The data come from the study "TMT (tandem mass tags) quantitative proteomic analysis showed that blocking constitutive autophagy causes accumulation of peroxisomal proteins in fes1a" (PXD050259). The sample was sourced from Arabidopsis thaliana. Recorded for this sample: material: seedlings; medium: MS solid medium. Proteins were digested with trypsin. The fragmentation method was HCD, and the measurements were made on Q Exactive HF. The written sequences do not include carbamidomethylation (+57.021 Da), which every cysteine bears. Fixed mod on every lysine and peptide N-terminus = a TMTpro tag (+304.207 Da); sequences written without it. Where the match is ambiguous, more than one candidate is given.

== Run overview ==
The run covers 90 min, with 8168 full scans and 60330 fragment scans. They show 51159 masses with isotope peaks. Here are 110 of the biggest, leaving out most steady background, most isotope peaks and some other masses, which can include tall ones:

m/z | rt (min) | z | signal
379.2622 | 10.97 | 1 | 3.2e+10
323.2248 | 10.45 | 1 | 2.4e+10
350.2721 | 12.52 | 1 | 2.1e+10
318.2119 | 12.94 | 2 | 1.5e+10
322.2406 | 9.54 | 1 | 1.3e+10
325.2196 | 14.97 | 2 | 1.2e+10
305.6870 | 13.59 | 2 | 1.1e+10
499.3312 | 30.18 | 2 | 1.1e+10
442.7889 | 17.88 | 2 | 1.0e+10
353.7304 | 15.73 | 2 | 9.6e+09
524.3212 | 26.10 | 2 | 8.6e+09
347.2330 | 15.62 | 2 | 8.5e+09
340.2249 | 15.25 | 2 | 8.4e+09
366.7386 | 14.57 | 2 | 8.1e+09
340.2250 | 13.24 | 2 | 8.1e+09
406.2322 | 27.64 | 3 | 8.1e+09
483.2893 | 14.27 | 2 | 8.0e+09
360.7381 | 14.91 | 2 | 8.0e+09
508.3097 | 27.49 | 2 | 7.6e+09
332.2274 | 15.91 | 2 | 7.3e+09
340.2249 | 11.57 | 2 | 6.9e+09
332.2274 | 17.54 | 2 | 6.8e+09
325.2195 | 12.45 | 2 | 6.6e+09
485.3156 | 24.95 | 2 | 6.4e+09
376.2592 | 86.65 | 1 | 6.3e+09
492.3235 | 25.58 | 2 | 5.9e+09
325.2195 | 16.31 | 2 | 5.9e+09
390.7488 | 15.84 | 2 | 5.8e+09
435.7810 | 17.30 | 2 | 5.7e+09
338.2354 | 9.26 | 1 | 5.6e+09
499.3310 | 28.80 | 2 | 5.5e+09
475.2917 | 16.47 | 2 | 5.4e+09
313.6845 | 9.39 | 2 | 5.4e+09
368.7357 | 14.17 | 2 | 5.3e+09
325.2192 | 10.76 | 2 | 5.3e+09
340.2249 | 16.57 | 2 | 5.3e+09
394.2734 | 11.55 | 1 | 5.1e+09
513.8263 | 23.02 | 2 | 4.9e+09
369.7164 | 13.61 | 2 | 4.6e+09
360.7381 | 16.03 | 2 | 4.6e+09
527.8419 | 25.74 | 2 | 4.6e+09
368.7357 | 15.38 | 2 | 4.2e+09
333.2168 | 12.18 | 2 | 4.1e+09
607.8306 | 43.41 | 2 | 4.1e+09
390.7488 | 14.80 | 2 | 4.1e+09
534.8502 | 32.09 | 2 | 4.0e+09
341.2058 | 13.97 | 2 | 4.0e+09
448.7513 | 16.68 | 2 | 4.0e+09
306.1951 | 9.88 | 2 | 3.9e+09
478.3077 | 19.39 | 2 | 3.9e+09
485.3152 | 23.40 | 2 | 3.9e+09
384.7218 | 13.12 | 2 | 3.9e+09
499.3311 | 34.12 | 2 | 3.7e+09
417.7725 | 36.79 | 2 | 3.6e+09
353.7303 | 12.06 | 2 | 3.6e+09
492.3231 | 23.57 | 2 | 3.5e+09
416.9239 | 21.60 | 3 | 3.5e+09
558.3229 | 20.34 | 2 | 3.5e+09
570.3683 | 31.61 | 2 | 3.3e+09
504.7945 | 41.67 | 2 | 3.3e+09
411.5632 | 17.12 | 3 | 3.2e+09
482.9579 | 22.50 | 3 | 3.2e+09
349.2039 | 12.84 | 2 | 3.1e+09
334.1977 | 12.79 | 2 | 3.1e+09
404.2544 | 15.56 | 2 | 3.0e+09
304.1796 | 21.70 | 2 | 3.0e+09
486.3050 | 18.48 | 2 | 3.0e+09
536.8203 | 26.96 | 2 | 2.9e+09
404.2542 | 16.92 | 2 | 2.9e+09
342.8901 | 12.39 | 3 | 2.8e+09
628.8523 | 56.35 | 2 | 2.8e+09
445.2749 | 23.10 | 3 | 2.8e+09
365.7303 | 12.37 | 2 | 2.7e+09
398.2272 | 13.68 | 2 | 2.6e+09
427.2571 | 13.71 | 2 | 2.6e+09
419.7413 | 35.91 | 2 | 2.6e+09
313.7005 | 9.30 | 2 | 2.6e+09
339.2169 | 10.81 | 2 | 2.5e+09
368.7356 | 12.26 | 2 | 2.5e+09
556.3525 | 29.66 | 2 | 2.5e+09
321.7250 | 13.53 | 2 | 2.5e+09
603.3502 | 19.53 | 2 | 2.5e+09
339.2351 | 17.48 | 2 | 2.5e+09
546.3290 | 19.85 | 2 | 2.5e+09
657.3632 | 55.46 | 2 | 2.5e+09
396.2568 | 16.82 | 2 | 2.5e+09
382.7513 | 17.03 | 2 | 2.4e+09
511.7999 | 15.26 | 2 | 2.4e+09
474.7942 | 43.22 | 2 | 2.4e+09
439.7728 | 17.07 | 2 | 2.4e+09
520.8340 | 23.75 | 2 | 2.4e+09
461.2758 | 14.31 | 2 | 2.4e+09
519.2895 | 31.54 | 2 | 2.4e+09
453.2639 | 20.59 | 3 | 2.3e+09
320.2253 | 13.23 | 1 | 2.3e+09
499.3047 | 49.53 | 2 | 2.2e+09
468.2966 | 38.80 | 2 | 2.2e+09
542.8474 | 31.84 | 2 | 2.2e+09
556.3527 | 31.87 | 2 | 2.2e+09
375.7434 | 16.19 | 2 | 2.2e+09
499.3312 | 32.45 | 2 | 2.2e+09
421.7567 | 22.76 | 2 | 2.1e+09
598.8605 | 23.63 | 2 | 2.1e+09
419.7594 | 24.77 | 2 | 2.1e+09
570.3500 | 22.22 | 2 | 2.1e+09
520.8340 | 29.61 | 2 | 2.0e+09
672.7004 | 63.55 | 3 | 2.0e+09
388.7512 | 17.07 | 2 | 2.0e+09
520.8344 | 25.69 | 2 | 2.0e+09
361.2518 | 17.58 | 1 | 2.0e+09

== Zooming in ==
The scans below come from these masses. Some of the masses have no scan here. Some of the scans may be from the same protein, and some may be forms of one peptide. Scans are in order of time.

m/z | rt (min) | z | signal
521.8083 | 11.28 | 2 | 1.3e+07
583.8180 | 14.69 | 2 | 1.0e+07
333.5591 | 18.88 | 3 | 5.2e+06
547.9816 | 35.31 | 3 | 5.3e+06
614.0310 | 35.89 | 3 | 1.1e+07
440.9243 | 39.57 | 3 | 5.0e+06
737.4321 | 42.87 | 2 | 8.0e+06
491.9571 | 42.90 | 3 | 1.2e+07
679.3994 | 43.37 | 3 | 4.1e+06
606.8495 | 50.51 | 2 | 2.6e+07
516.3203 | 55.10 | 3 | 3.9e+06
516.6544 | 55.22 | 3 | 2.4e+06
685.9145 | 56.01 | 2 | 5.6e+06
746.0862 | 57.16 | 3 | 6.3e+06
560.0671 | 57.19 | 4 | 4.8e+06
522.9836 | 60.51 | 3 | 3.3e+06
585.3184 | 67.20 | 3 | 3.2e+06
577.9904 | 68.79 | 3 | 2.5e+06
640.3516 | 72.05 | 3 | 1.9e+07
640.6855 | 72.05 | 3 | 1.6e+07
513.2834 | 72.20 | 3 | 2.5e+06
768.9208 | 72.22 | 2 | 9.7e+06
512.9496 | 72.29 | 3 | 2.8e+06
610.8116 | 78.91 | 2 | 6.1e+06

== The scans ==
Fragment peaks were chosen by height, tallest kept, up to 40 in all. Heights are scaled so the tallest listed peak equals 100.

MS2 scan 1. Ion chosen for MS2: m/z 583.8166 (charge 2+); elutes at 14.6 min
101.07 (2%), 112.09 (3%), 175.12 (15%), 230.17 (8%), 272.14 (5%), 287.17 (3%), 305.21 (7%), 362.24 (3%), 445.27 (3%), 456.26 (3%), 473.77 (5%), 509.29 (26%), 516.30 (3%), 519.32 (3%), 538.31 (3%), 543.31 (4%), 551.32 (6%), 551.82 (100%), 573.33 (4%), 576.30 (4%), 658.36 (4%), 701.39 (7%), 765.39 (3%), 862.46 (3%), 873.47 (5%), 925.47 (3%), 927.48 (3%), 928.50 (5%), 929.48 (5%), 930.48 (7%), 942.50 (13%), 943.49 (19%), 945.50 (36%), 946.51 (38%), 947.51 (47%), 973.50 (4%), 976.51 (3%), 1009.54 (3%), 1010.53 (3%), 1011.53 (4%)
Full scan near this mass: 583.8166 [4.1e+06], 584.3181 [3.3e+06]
Call: GM(+15.99)QQLNR 0.90
Explained peaks: y1 = 175.12, y5 = 658.36, b1 = 362.24, b4 = 765.39, y2-NH3 = 272.14, b2-CH4SO = 445.27, b3-CH4SO = 573.33, b4-CH4SO = 701.39, parent-CH4SO^2 = 551.82, imm(Q) = 101.07, imm(R-NH3) = 112.09, cleaved tag = 305.21

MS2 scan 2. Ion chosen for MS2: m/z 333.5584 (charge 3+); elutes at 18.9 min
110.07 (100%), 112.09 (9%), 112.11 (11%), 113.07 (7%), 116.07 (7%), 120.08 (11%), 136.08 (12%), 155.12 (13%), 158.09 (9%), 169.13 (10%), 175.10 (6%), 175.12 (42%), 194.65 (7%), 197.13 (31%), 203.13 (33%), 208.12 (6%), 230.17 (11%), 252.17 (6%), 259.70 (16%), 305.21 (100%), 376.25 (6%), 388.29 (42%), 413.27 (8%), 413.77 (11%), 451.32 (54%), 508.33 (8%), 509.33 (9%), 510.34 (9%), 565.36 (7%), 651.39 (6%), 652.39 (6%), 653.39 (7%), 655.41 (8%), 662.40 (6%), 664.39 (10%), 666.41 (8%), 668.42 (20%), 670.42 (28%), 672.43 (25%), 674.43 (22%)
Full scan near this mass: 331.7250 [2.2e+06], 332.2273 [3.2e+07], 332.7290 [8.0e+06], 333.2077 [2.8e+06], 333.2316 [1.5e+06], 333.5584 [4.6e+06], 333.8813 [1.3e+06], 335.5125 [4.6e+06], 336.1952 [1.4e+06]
Call: not identified

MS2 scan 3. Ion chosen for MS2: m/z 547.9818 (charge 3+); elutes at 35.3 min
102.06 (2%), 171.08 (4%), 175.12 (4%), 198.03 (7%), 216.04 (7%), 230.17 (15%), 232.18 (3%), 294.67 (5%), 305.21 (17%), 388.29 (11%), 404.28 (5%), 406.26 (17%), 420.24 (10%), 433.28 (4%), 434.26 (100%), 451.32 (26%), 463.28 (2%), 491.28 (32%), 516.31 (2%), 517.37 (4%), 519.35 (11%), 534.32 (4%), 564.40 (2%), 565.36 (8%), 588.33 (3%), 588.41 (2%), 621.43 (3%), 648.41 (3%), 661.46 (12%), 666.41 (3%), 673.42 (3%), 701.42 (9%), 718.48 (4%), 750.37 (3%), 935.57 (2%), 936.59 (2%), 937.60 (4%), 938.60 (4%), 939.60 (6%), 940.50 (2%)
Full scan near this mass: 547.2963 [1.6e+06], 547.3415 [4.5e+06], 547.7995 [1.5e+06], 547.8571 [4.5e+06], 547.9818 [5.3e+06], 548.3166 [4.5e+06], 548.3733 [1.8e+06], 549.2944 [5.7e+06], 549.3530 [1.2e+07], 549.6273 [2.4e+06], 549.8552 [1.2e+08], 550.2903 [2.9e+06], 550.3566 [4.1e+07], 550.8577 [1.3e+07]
Call: DAPLTSSTNK 0.99
Explained peaks: y1 = 451.32, y2 = 565.36, y3 = 666.41, b1 = 420.24, b2 = 491.28, b3 = 588.33, b4 = 701.42, y3-H2O = 648.41, a2 = 463.28, a4 = 673.42, cleaved tag = 305.21

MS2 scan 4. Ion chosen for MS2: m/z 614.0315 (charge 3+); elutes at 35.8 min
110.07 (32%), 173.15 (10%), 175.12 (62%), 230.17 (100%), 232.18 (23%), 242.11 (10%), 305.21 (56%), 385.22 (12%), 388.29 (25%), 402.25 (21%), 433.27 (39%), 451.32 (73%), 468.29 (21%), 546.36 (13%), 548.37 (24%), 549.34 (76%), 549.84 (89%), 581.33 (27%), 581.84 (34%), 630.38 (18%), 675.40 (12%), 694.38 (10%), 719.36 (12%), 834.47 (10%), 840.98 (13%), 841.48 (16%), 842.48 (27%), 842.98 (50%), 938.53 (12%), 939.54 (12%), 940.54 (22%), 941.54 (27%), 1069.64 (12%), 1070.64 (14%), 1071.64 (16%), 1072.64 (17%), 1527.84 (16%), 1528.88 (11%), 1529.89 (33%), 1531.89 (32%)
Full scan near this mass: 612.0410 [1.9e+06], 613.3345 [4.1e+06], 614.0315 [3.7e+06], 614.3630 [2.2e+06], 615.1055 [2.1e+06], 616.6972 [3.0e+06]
Call: QIETTKENIR 0.90
Explained peaks: y1 = 175.12, y3 = 402.25, b1 = 433.27, b2 = 546.36, b3 = 675.40, y3-NH3 = 385.22, cleaved tag = 305.21

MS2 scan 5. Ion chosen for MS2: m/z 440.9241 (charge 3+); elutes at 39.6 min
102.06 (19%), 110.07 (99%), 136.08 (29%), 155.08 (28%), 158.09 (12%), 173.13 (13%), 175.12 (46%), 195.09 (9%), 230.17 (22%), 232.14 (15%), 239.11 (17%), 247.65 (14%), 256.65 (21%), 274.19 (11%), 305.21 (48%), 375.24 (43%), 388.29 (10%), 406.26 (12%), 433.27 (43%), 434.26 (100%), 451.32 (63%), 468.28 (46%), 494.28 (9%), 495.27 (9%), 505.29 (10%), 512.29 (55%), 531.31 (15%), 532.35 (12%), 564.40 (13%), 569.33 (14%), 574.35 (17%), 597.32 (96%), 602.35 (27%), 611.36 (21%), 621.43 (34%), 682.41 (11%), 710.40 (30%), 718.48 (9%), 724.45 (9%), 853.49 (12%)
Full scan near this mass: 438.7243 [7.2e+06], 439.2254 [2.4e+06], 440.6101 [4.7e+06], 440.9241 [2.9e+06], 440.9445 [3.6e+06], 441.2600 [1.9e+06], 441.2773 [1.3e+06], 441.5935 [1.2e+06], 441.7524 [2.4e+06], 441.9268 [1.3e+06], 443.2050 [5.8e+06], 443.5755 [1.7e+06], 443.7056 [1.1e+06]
Call: YELVHTVR 0.99
Explained peaks: y1 = 175.12, y2 = 274.19, y3 = 375.24, y4 = 512.29, y4^2 = 256.65, y5 = 611.36, y6 = 724.45, y7 = 853.49, b1 = 468.28, b2 = 597.32, b3 = 710.40, y1-NH3 = 158.09, y4-H2O = 494.28, y4-NH3 = 495.27, y4-H2O^2 = 247.65, a2 = 569.33, a3 = 682.41, int HT = 239.11, imm(E) = 102.06, imm(H) = 110.07, imm(Y) = 136.08, cleaved tag = 305.21

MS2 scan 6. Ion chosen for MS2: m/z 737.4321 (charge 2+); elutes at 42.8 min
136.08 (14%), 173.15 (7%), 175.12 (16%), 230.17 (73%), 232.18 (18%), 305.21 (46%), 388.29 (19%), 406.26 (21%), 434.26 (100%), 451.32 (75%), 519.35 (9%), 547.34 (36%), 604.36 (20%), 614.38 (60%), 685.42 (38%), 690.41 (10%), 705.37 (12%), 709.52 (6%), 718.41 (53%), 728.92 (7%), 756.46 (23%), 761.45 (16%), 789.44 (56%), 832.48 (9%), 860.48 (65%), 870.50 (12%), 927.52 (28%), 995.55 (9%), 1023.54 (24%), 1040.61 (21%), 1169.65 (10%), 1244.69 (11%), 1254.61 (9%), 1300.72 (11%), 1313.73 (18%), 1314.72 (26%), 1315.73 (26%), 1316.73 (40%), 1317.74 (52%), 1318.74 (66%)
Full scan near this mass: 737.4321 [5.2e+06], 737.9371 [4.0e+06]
Call: ELGNAAYK 0.99
Explained peaks: y1 = 451.32, y2 = 614.38, y3 = 685.42, y4 = 756.46, y5 = 870.50, y6 = 927.52, y7 = 1040.61, b1 = 434.26, b2 = 547.34, b3 = 604.36, b4 = 718.41, b5 = 789.44, b6 = 860.48, b7 = 1023.54, a1 = 406.26, a2 = 519.35, a4 = 690.41, a5 = 761.45, a6 = 832.48, a7 = 995.55, parent-NH3^2 = 728.92, imm(Y) = 136.08, cleaved tag = 305.21

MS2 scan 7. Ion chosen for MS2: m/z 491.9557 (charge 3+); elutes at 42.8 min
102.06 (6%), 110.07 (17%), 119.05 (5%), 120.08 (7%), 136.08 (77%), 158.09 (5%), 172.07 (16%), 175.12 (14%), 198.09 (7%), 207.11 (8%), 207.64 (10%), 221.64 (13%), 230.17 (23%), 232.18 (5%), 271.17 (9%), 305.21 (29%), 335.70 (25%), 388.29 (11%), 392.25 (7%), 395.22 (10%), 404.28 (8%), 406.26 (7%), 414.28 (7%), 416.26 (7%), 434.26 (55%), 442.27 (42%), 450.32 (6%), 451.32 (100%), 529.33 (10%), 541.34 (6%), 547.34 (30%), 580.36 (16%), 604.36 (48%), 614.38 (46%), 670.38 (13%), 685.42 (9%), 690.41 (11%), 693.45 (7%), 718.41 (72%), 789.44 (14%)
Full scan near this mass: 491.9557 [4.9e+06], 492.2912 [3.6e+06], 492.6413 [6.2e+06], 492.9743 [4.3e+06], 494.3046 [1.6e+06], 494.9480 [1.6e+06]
The same neutral mass as scan 6, in a different charge state and at about the same time. Recurring here: that scan's b1, b2, b3, b4, b5, y1, y2 and y3.
Call: ELGNAAYK 0.99
Explained peaks: y1 = 451.32, y2 = 614.38, y3 = 685.42, b1 = 434.26, b2 = 547.34, b3 = 604.36, b4 = 718.41, b5 = 789.44, b2-H2O = 529.33, a1 = 406.26, a4 = 690.41, int GN = 172.07, imm(E) = 102.06, imm(Y) = 136.08, cleaved tag = 305.21

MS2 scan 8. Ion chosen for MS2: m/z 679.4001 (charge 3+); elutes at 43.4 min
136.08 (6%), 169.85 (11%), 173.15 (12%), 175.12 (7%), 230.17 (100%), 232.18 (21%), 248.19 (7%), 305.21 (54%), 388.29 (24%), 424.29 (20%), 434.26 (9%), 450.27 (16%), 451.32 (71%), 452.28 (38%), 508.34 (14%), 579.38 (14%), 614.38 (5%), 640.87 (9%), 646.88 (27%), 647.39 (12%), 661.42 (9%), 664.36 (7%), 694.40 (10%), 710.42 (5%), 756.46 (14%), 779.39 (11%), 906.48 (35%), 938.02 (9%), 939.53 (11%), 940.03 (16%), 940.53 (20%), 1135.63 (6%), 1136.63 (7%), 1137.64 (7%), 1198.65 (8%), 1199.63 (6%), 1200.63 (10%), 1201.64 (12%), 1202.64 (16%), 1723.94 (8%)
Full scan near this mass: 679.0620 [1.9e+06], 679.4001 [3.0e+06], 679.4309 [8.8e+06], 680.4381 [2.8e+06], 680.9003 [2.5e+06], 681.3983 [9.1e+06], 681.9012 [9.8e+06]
Against scan 6, this peptide measures about 562.33 Da heavier. Recurring here: scan 6's b1, y1, y2 and y4.
Call: EKELGN(+0.98)AAYK 0.70; else something else 0.30
Explained peaks: y1 = 451.32, y2 = 614.38, y4 = 756.46, b1 = 434.26, b6^2 = 640.87, imm(Y) = 136.08, cleaved tag = 305.21

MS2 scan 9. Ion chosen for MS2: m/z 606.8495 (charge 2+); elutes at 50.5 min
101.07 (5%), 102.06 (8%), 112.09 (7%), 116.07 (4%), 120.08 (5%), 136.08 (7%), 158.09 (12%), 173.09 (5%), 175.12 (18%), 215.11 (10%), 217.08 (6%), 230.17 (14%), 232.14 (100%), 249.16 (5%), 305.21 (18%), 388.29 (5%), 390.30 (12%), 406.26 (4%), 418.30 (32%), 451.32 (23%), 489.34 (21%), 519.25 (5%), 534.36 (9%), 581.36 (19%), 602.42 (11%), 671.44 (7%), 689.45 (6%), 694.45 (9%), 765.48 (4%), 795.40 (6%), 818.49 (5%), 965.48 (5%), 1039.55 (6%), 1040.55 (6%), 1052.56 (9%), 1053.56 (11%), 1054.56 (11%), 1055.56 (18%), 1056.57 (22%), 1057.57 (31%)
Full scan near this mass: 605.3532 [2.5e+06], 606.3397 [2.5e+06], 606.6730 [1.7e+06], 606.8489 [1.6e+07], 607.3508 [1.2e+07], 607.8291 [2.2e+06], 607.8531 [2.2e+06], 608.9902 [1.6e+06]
Call: LYIATDGR 0.99
Explained peaks: y1 = 175.12, y2 = 232.14, y5 = 519.25, y7 = 795.40, b1 = 418.30, b2 = 581.36, b3 = 694.45, b4 = 765.48, y1-NH3 = 158.09, y2-NH3 = 215.11, a1 = 390.30, int AT = 173.09, int TD = 217.08, imm(R-NH3) = 112.09, imm(Y) = 136.08, cleaved tag = 305.21

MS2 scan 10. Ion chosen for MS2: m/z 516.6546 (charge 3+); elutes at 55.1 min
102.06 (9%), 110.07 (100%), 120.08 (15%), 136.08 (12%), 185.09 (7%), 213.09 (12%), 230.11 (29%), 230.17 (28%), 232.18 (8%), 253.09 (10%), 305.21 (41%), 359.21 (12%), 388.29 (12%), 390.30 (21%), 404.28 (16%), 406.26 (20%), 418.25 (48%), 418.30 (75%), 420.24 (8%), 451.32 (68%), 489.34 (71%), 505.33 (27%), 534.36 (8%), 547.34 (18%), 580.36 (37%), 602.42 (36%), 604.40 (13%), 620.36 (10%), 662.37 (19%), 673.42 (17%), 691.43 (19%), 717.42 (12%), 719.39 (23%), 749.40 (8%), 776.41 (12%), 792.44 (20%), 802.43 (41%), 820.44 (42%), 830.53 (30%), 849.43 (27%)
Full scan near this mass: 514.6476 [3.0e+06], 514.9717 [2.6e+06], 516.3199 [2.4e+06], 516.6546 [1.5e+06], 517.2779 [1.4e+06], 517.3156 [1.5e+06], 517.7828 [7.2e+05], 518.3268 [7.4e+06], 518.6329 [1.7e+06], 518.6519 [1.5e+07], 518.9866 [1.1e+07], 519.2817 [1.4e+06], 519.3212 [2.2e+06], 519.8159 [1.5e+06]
Call: IAILDHEK via the M+1 peak 0.99
Explained peaks: y1 = 451.32, y2 = 580.36, y3 = 717.42, y3^2 = 359.21, b1 = 418.30, b2 = 489.34, b3 = 602.42, b5 = 830.53, a1 = 390.30, int DH = 253.09, imm(E) = 102.06, imm(H) = 110.07, cleaved tag = 305.21

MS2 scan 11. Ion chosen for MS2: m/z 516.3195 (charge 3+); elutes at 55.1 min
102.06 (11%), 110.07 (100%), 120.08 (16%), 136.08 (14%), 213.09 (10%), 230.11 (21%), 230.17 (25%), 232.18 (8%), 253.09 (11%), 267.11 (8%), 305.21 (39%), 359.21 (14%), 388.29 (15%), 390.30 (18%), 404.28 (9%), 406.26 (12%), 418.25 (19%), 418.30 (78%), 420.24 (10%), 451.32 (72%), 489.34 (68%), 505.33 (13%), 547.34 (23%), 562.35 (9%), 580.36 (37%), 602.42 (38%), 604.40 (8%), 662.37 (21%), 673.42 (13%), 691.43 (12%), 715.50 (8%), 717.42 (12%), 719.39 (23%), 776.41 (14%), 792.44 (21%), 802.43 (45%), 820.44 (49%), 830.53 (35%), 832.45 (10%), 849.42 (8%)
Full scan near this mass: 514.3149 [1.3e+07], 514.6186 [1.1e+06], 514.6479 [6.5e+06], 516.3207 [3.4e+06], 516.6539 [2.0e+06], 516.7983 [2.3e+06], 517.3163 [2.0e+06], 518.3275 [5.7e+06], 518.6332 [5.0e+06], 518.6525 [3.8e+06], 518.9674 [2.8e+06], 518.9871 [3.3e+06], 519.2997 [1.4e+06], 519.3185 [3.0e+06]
Call: IAILDHEK 0.99
Explained peaks: y1 = 451.32, y2 = 580.36, y3 = 717.42, y3^2 = 359.21, y4 = 832.45, b1 = 418.30, b2 = 489.34, b3 = 602.42, b4 = 715.50, b5 = 830.53, y2-H2O = 562.35, a1 = 390.30, int DH = 253.09, int HE = 267.11, imm(E) = 102.06, imm(H) = 110.07, cleaved tag = 305.21

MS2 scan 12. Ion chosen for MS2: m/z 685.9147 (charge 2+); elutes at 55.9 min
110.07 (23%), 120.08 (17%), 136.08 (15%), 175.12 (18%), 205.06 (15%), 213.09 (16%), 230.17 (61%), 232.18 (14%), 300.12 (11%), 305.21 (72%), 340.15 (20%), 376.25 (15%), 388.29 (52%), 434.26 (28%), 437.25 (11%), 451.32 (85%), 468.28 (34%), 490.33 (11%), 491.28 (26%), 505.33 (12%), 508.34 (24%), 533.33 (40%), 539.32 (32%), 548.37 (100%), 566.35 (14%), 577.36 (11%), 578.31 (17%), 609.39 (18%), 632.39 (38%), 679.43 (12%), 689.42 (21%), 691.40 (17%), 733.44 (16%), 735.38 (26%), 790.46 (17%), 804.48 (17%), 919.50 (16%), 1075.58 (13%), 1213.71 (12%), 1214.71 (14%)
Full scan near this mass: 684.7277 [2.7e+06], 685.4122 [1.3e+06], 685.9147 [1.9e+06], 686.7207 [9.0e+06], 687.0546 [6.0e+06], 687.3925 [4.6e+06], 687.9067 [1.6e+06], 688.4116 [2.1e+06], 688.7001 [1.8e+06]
Call: ADSLLDK via the M+1 peak 0.99
Explained peaks: y1 = 451.32, y2 = 566.35, y3 = 679.43, b1 = 376.25, b2 = 491.28, b3 = 578.31, b4 = 691.40, b5 = 804.48, b6 = 919.50, cleaved tag = 305.21

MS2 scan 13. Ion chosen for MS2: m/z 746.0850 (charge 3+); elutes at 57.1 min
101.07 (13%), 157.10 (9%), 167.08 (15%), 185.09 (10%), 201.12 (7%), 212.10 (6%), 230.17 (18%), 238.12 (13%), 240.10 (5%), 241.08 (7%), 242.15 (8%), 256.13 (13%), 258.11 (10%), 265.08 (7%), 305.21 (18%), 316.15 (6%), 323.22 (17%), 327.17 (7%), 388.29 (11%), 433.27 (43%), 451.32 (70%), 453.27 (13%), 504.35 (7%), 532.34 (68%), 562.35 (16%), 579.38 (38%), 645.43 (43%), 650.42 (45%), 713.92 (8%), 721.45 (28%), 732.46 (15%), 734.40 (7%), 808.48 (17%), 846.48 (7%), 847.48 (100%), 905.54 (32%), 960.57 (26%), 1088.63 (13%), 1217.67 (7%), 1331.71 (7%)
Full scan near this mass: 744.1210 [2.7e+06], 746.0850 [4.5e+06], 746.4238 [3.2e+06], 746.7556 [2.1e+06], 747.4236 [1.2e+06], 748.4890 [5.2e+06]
Call: QVLSDLQENPSAAQK 0.99
Explained peaks: y1 = 451.32, y2 = 579.38, y3 = 650.42, y4 = 721.45, y5 = 808.48, y6 = 905.54, y6^2 = 453.27, b1 = 433.27, b2 = 532.34, b3 = 645.43, b4 = 732.46, b5 = 847.48, b6 = 960.57, b7 = 1088.63, b8 = 1217.67, b9 = 1331.71, y2-NH3 = 562.35, a2 = 504.35, int PS-CO = 157.10, int PS-H2O = 167.08, int PS = 185.09, int LS = 201.12, int NP = 212.10, int PSA-H2O = 238.12, int QE-H2O = 240.10, int LQ = 242.15, int PSA = 256.13, int QE = 258.11, int LSD = 316.15, int PSAA = 327.17, imm(Q) = 101.07, cleaved tag = 305.21

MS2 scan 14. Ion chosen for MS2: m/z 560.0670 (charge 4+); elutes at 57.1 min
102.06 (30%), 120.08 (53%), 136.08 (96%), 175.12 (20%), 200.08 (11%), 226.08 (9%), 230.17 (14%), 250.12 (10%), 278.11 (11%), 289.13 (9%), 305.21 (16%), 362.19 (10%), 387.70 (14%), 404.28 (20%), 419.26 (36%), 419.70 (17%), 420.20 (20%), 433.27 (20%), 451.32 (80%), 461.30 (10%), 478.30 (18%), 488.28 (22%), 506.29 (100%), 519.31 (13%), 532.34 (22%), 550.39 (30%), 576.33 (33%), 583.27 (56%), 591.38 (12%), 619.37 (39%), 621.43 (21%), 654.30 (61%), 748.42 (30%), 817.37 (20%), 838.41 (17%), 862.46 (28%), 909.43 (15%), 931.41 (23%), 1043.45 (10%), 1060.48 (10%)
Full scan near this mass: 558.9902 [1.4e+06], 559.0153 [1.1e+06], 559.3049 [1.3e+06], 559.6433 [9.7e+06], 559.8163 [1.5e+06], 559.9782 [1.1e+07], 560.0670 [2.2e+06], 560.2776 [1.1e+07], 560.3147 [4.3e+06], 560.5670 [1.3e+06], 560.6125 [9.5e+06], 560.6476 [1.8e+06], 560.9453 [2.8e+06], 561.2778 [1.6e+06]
Call: QVLSDLQENPSAAQK via the M+1 peak 0.35; else something else 0.65
Explained peaks: y1 = 451.32, b1 = 433.27, b2 = 532.34, imm(E) = 102.06, cleaved tag = 305.21

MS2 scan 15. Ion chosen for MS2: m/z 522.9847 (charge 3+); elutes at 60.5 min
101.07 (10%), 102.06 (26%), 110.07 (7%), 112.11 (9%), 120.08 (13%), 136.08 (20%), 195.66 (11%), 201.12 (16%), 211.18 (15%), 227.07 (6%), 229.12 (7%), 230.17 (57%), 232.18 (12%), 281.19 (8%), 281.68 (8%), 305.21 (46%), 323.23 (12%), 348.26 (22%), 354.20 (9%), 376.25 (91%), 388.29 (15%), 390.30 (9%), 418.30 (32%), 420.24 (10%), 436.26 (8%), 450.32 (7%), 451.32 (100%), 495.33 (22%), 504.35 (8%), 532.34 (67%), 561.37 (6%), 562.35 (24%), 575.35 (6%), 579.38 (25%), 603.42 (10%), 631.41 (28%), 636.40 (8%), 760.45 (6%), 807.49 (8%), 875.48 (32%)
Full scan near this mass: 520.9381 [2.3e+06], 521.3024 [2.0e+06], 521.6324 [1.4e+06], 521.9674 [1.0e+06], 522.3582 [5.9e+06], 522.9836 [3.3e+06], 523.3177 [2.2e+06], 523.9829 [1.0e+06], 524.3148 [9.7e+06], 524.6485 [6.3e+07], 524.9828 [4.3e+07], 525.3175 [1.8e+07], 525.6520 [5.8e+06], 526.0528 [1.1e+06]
Call: INVEDLQK 0.99
Explained peaks: y1 = 451.32, y2 = 579.38, y4 = 807.49, b1 = 418.30, b2 = 532.34, b3 = 631.41, b4 = 760.45, b5 = 875.48, y2-H2O = 561.37, y2-NH3 = 562.35, y2-NH3^2 = 281.68, a1 = 390.30, a2 = 504.35, a3 = 603.42, int VE-CO = 201.12, int VE = 229.12, imm(Q) = 101.07, imm(E) = 102.06, cleaved tag = 305.21

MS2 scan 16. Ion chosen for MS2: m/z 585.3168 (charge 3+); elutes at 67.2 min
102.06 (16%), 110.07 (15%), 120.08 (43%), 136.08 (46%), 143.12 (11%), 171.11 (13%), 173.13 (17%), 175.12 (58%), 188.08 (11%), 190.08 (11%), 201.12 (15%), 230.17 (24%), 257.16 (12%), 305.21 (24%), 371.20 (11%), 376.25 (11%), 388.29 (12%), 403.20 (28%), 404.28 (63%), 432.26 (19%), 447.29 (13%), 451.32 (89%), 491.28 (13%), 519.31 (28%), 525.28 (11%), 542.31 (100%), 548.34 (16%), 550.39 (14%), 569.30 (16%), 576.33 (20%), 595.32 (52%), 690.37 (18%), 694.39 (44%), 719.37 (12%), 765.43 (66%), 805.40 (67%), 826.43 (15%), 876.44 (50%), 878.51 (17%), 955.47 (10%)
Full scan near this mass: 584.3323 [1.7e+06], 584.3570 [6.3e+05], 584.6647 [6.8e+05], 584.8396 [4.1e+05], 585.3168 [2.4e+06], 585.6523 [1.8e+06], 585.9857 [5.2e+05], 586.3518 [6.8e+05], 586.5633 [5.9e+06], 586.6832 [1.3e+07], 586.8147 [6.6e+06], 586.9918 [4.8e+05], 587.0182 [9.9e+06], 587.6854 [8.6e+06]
Call: VDGNDALAVYSAVR 0.99
Explained peaks: y1 = 175.12, y4 = 432.26, y5 = 595.32, y6 = 694.39, y7 = 765.43, y8 = 878.51, b1 = 404.28, b2 = 519.31, b3 = 576.33, b4 = 690.37, b5 = 805.40, b6 = 876.44, y2-NH3 = 257.16, a3 = 548.34, int AV-CO = 143.12, int AV = 171.11, imm(Y) = 136.08, cleaved tag = 305.21

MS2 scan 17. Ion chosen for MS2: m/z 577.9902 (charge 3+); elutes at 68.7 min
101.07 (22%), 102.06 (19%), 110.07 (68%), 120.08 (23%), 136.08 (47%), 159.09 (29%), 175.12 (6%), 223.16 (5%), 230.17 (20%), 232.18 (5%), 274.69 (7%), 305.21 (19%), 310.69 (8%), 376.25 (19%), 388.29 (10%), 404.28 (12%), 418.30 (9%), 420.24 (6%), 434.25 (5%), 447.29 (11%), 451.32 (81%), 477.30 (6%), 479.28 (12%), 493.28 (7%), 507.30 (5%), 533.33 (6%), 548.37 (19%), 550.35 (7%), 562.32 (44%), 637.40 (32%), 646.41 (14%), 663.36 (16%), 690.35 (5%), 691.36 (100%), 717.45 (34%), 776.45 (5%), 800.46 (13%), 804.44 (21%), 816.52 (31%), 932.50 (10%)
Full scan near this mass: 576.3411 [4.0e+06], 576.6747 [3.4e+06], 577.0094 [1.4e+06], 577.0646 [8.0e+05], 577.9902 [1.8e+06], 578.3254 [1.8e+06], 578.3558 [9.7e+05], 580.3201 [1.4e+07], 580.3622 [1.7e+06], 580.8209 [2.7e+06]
Call: AADEIQYWK 0.99
Explained peaks: y1 = 451.32, y2 = 637.40, y3 = 800.46, b1 = 376.25, b2 = 447.29, b3 = 562.32, b4 = 691.36, b5 = 804.44, b6 = 932.50, y2-NH3^2 = 310.69, a4 = 663.36, a5 = 776.45, imm(Q) = 101.07, imm(E) = 102.06, imm(Y) = 136.08, imm(W) = 159.09, cleaved tag = 305.21

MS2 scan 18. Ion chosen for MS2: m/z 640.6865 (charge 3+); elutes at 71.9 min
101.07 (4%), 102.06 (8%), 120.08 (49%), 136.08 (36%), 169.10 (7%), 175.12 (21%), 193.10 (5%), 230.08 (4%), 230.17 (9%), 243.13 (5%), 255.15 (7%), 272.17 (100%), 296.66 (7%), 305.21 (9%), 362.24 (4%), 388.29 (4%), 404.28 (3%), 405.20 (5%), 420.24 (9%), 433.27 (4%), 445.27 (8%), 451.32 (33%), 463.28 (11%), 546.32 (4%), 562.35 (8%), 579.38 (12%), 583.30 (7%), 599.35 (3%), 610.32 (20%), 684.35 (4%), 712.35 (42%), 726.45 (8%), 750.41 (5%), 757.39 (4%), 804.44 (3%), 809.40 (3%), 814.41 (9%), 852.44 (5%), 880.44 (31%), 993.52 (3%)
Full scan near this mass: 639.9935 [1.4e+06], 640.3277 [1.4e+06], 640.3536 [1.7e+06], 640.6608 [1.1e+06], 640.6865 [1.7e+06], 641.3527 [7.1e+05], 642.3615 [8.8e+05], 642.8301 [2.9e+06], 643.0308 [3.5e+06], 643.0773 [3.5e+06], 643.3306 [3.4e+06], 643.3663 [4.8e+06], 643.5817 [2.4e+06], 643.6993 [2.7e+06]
Call: DYEPAIEAFQK via the M+1 peak 0.99
Explained peaks: y1 = 451.32, y2 = 579.38, y3 = 726.45, y10^2 = 750.41, b1 = 420.24, b2 = 583.30, b3 = 712.35, b4 = 809.40, b5 = 880.44, b6 = 993.52, y2-NH3 = 562.35, a3 = 684.35, a5 = 852.44, int PA = 169.10, int IE = 243.13, imm(Q) = 101.07, imm(E) = 102.06, imm(F) = 120.08, imm(Y) = 136.08, cleaved tag = 305.21

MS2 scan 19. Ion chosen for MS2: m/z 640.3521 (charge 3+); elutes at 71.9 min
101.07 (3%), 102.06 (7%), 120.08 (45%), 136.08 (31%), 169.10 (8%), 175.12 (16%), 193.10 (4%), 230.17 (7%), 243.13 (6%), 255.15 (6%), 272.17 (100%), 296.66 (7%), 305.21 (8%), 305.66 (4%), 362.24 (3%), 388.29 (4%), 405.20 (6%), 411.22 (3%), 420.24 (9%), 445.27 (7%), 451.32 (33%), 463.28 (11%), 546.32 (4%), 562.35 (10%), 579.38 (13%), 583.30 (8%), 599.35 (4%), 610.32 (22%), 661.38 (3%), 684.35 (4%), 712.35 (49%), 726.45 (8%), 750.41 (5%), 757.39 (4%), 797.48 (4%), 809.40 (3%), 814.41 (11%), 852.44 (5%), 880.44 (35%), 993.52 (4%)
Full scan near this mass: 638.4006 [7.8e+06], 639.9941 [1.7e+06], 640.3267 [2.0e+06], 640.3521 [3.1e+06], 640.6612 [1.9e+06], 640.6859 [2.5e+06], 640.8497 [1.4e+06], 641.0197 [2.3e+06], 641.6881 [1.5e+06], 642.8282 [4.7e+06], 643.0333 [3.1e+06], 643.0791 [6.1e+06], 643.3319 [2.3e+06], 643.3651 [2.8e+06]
Call: DYEPAIEAFQK 0.99
Explained peaks: y1 = 451.32, y2 = 579.38, y3 = 726.45, y4 = 797.48, y10^2 = 750.41, b1 = 420.24, b2 = 583.30, b3 = 712.35, b4 = 809.40, b5 = 880.44, b6 = 993.52, y2-NH3 = 562.35, a3 = 684.35, a5 = 852.44, int PA = 169.10, int IE = 243.13, int EPAI = 411.22, imm(Q) = 101.07, imm(E) = 102.06, imm(F) = 120.08, imm(Y) = 136.08, cleaved tag = 305.21

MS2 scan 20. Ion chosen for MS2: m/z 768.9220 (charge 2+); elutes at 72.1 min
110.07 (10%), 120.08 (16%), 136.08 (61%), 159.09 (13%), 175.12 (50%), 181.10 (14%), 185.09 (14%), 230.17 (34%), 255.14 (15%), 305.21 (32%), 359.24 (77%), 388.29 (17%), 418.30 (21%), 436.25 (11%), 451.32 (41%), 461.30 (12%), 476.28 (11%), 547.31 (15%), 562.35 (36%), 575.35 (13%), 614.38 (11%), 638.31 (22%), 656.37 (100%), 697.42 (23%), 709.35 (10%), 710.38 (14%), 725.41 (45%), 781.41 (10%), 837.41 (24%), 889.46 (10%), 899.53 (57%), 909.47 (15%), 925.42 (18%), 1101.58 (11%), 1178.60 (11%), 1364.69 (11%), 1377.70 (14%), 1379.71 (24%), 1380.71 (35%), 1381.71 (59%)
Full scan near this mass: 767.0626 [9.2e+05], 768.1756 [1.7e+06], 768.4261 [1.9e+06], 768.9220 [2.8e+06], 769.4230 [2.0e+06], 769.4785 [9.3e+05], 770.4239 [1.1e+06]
Call: MSDAQLLDIAR 0.99
Explained peaks: y1 = 175.12, y3 = 359.24, y8 = 899.53, y10 = 1101.58, b1 = 436.25, b3 = 638.31, b4 = 709.35, b5 = 837.41, b8 = 1178.60, cleaved tag = 305.21
Likely co-fragmented peptide: GNAYAQIAIGTDDVYK, charge 3, m/z 769.75; its peaks: y1 = 451.32, b2 = 476.28, b3 = 547.31, y2 = 614.38, b4 = 710.38, b5 = 781.41, b6 = 909.47

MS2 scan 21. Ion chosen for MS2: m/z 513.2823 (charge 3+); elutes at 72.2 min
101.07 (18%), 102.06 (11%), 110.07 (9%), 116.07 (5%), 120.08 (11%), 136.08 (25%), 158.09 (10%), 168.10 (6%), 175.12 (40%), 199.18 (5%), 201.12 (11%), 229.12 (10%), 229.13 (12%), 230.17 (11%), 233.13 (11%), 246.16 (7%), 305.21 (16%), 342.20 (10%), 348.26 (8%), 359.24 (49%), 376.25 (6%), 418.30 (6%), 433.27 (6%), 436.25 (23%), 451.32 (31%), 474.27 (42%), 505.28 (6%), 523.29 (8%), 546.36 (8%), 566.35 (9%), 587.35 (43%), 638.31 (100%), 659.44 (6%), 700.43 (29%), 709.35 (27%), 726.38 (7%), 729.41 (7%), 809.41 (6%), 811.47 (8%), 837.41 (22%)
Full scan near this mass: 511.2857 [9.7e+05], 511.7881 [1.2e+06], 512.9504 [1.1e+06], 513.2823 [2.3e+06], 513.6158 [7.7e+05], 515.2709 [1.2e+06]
Call: MSDAQLLDIAR via the M+1 peak 0.99
Explained peaks: y1 = 175.12, y2 = 246.16, y3 = 359.24, y4 = 474.27, y5 = 587.35, y6 = 700.43, b1 = 436.25, b2 = 523.29, b3 = 638.31, b4 = 709.35, b5 = 837.41, y1-NH3 = 158.09, y2-NH3 = 229.13, y7-NH3 = 811.47, b2-H2O = 505.28, a5 = 809.41, int LD-CO = 201.12, int LD = 229.12, int LLD = 342.20, imm(Q) = 101.07, cleaved tag = 305.21

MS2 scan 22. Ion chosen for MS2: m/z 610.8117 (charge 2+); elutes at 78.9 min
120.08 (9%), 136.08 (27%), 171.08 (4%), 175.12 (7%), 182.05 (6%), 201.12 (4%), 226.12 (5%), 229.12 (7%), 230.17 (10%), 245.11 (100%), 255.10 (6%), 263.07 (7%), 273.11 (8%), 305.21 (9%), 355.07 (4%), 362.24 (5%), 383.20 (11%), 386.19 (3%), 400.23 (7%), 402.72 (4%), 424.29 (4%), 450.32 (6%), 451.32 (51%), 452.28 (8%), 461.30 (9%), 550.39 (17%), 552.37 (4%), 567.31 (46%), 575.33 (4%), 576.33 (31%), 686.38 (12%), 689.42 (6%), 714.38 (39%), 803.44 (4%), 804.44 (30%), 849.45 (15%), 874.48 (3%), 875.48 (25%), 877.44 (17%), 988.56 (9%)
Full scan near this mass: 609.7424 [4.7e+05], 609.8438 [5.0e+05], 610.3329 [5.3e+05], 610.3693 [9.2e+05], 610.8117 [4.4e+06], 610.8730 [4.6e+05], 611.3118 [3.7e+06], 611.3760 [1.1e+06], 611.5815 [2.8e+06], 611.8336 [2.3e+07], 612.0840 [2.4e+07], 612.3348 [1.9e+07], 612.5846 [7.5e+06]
Call: FDFYVPE 0.95
Explained peaks: y2 = 245.11, b1 = 452.28, b2 = 567.31, b3 = 714.38, b4 = 877.44, a1 = 424.29, a3 = 686.38, a4 = 849.45, imm(F) = 120.08, imm(Y) = 136.08, cleaved tag = 305.21

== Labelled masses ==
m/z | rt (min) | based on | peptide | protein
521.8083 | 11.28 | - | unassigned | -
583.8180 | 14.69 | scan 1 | GM(+15.99)QQLNR | BRR2A (or a close relative)
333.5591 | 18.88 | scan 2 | unassigned | -
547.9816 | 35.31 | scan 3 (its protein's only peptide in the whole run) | DAPLTSSTNK | DUF7733 domain-containing protein (A0A178UH76) (rests on one peptide)
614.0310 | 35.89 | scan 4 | QIETTKENIR | BRR2A
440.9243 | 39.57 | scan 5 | YELVHTVR | KCS8 (or a close relative)
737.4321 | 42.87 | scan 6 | ELGNAAYK | HOP1 (or a close relative)
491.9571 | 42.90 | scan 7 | ELGNAAYK | HOP1 (or a close relative)
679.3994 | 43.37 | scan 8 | EKELGN(+0.98)AAYK (uncertain) | HOP1 (or a close relative), if the peptide is right
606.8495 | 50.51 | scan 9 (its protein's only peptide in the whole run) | LYIATDGR | HST (rests on one peptide)
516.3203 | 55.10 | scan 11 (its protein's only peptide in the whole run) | IAILDHEK | glucose-6-phosphate 1-epimerase (A0A178UC08) (rests on one peptide)
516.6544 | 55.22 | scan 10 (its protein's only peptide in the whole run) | IAILDHEK via the M+1 peak | glucose-6-phosphate 1-epimerase (A0A178UC08) (rests on one peptide)
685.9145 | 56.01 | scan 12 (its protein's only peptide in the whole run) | ADSLLDK via the M+1 peak | At1g80270 (rests on one peptide)
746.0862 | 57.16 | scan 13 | QVLSDLQENPSAAQK | HOP1
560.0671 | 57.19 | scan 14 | QVLSDLQENPSAAQK via the M+1 peak (only a guess) | HOP1, if the peptide is right
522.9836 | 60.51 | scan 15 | INVEDLQK | KCS8
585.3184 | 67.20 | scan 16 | VDGNDALAVYSAVR | At1g21400
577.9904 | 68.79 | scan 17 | AADEIQYWK | At1g21400 (or a close relative)
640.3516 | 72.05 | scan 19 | DYEPAIEAFQK | HOP1
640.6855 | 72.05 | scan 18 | DYEPAIEAFQK via the M+1 peak | HOP1
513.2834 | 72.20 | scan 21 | MSDAQLLDIAR via the M+1 peak | BRR2A (or a close relative)
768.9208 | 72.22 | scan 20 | MSDAQLLDIAR | BRR2A (or a close relative)
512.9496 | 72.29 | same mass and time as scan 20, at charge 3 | MSDAQLLDIAR | BRR2A (or a close relative)
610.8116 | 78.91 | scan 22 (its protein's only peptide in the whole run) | FDFYVPE | MINE1 (rests on one peptide)

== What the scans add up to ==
- Scans 1, 4, 20 and 21: 3 peptides of DExH-box ATP-dependent RNA helicase DExH12 (BRR2A, Q9SYP1). These scans cover residues 501-507, 662-671 and 2029-2039 of its 2171 residues. 2 of the peptides could also come from a close relative.
- Scans 5 and 15: 2 peptides of 3-ketoacyl-CoA synthase 8 (KCS8, Q4V3C9). These scans cover residues 27-34 and 283-290 of its 481 residues. 1 of the peptides could also come from a close relative.
- Scans 6, 7, 13, 18 and 19: 3 peptides of Hsp70-Hsp90 organizing protein 1 (HOP1, Q9LNB6). These scans cover residues 249-256, 338-348 and 535-549 of its 572 residues. 1 of the peptides could also come from a close relative. Scans 8 and 14 may belong here too.
- Scans 16 and 17: 2 peptides of 2-oxoisovalerate dehydrogenase subunit alpha 1, mitochondrial (At1g21400, Q9LPL5). These scans cover residues 326-339 and 375-383 of its 472 residues. 1 of the peptides could also come from a close relative.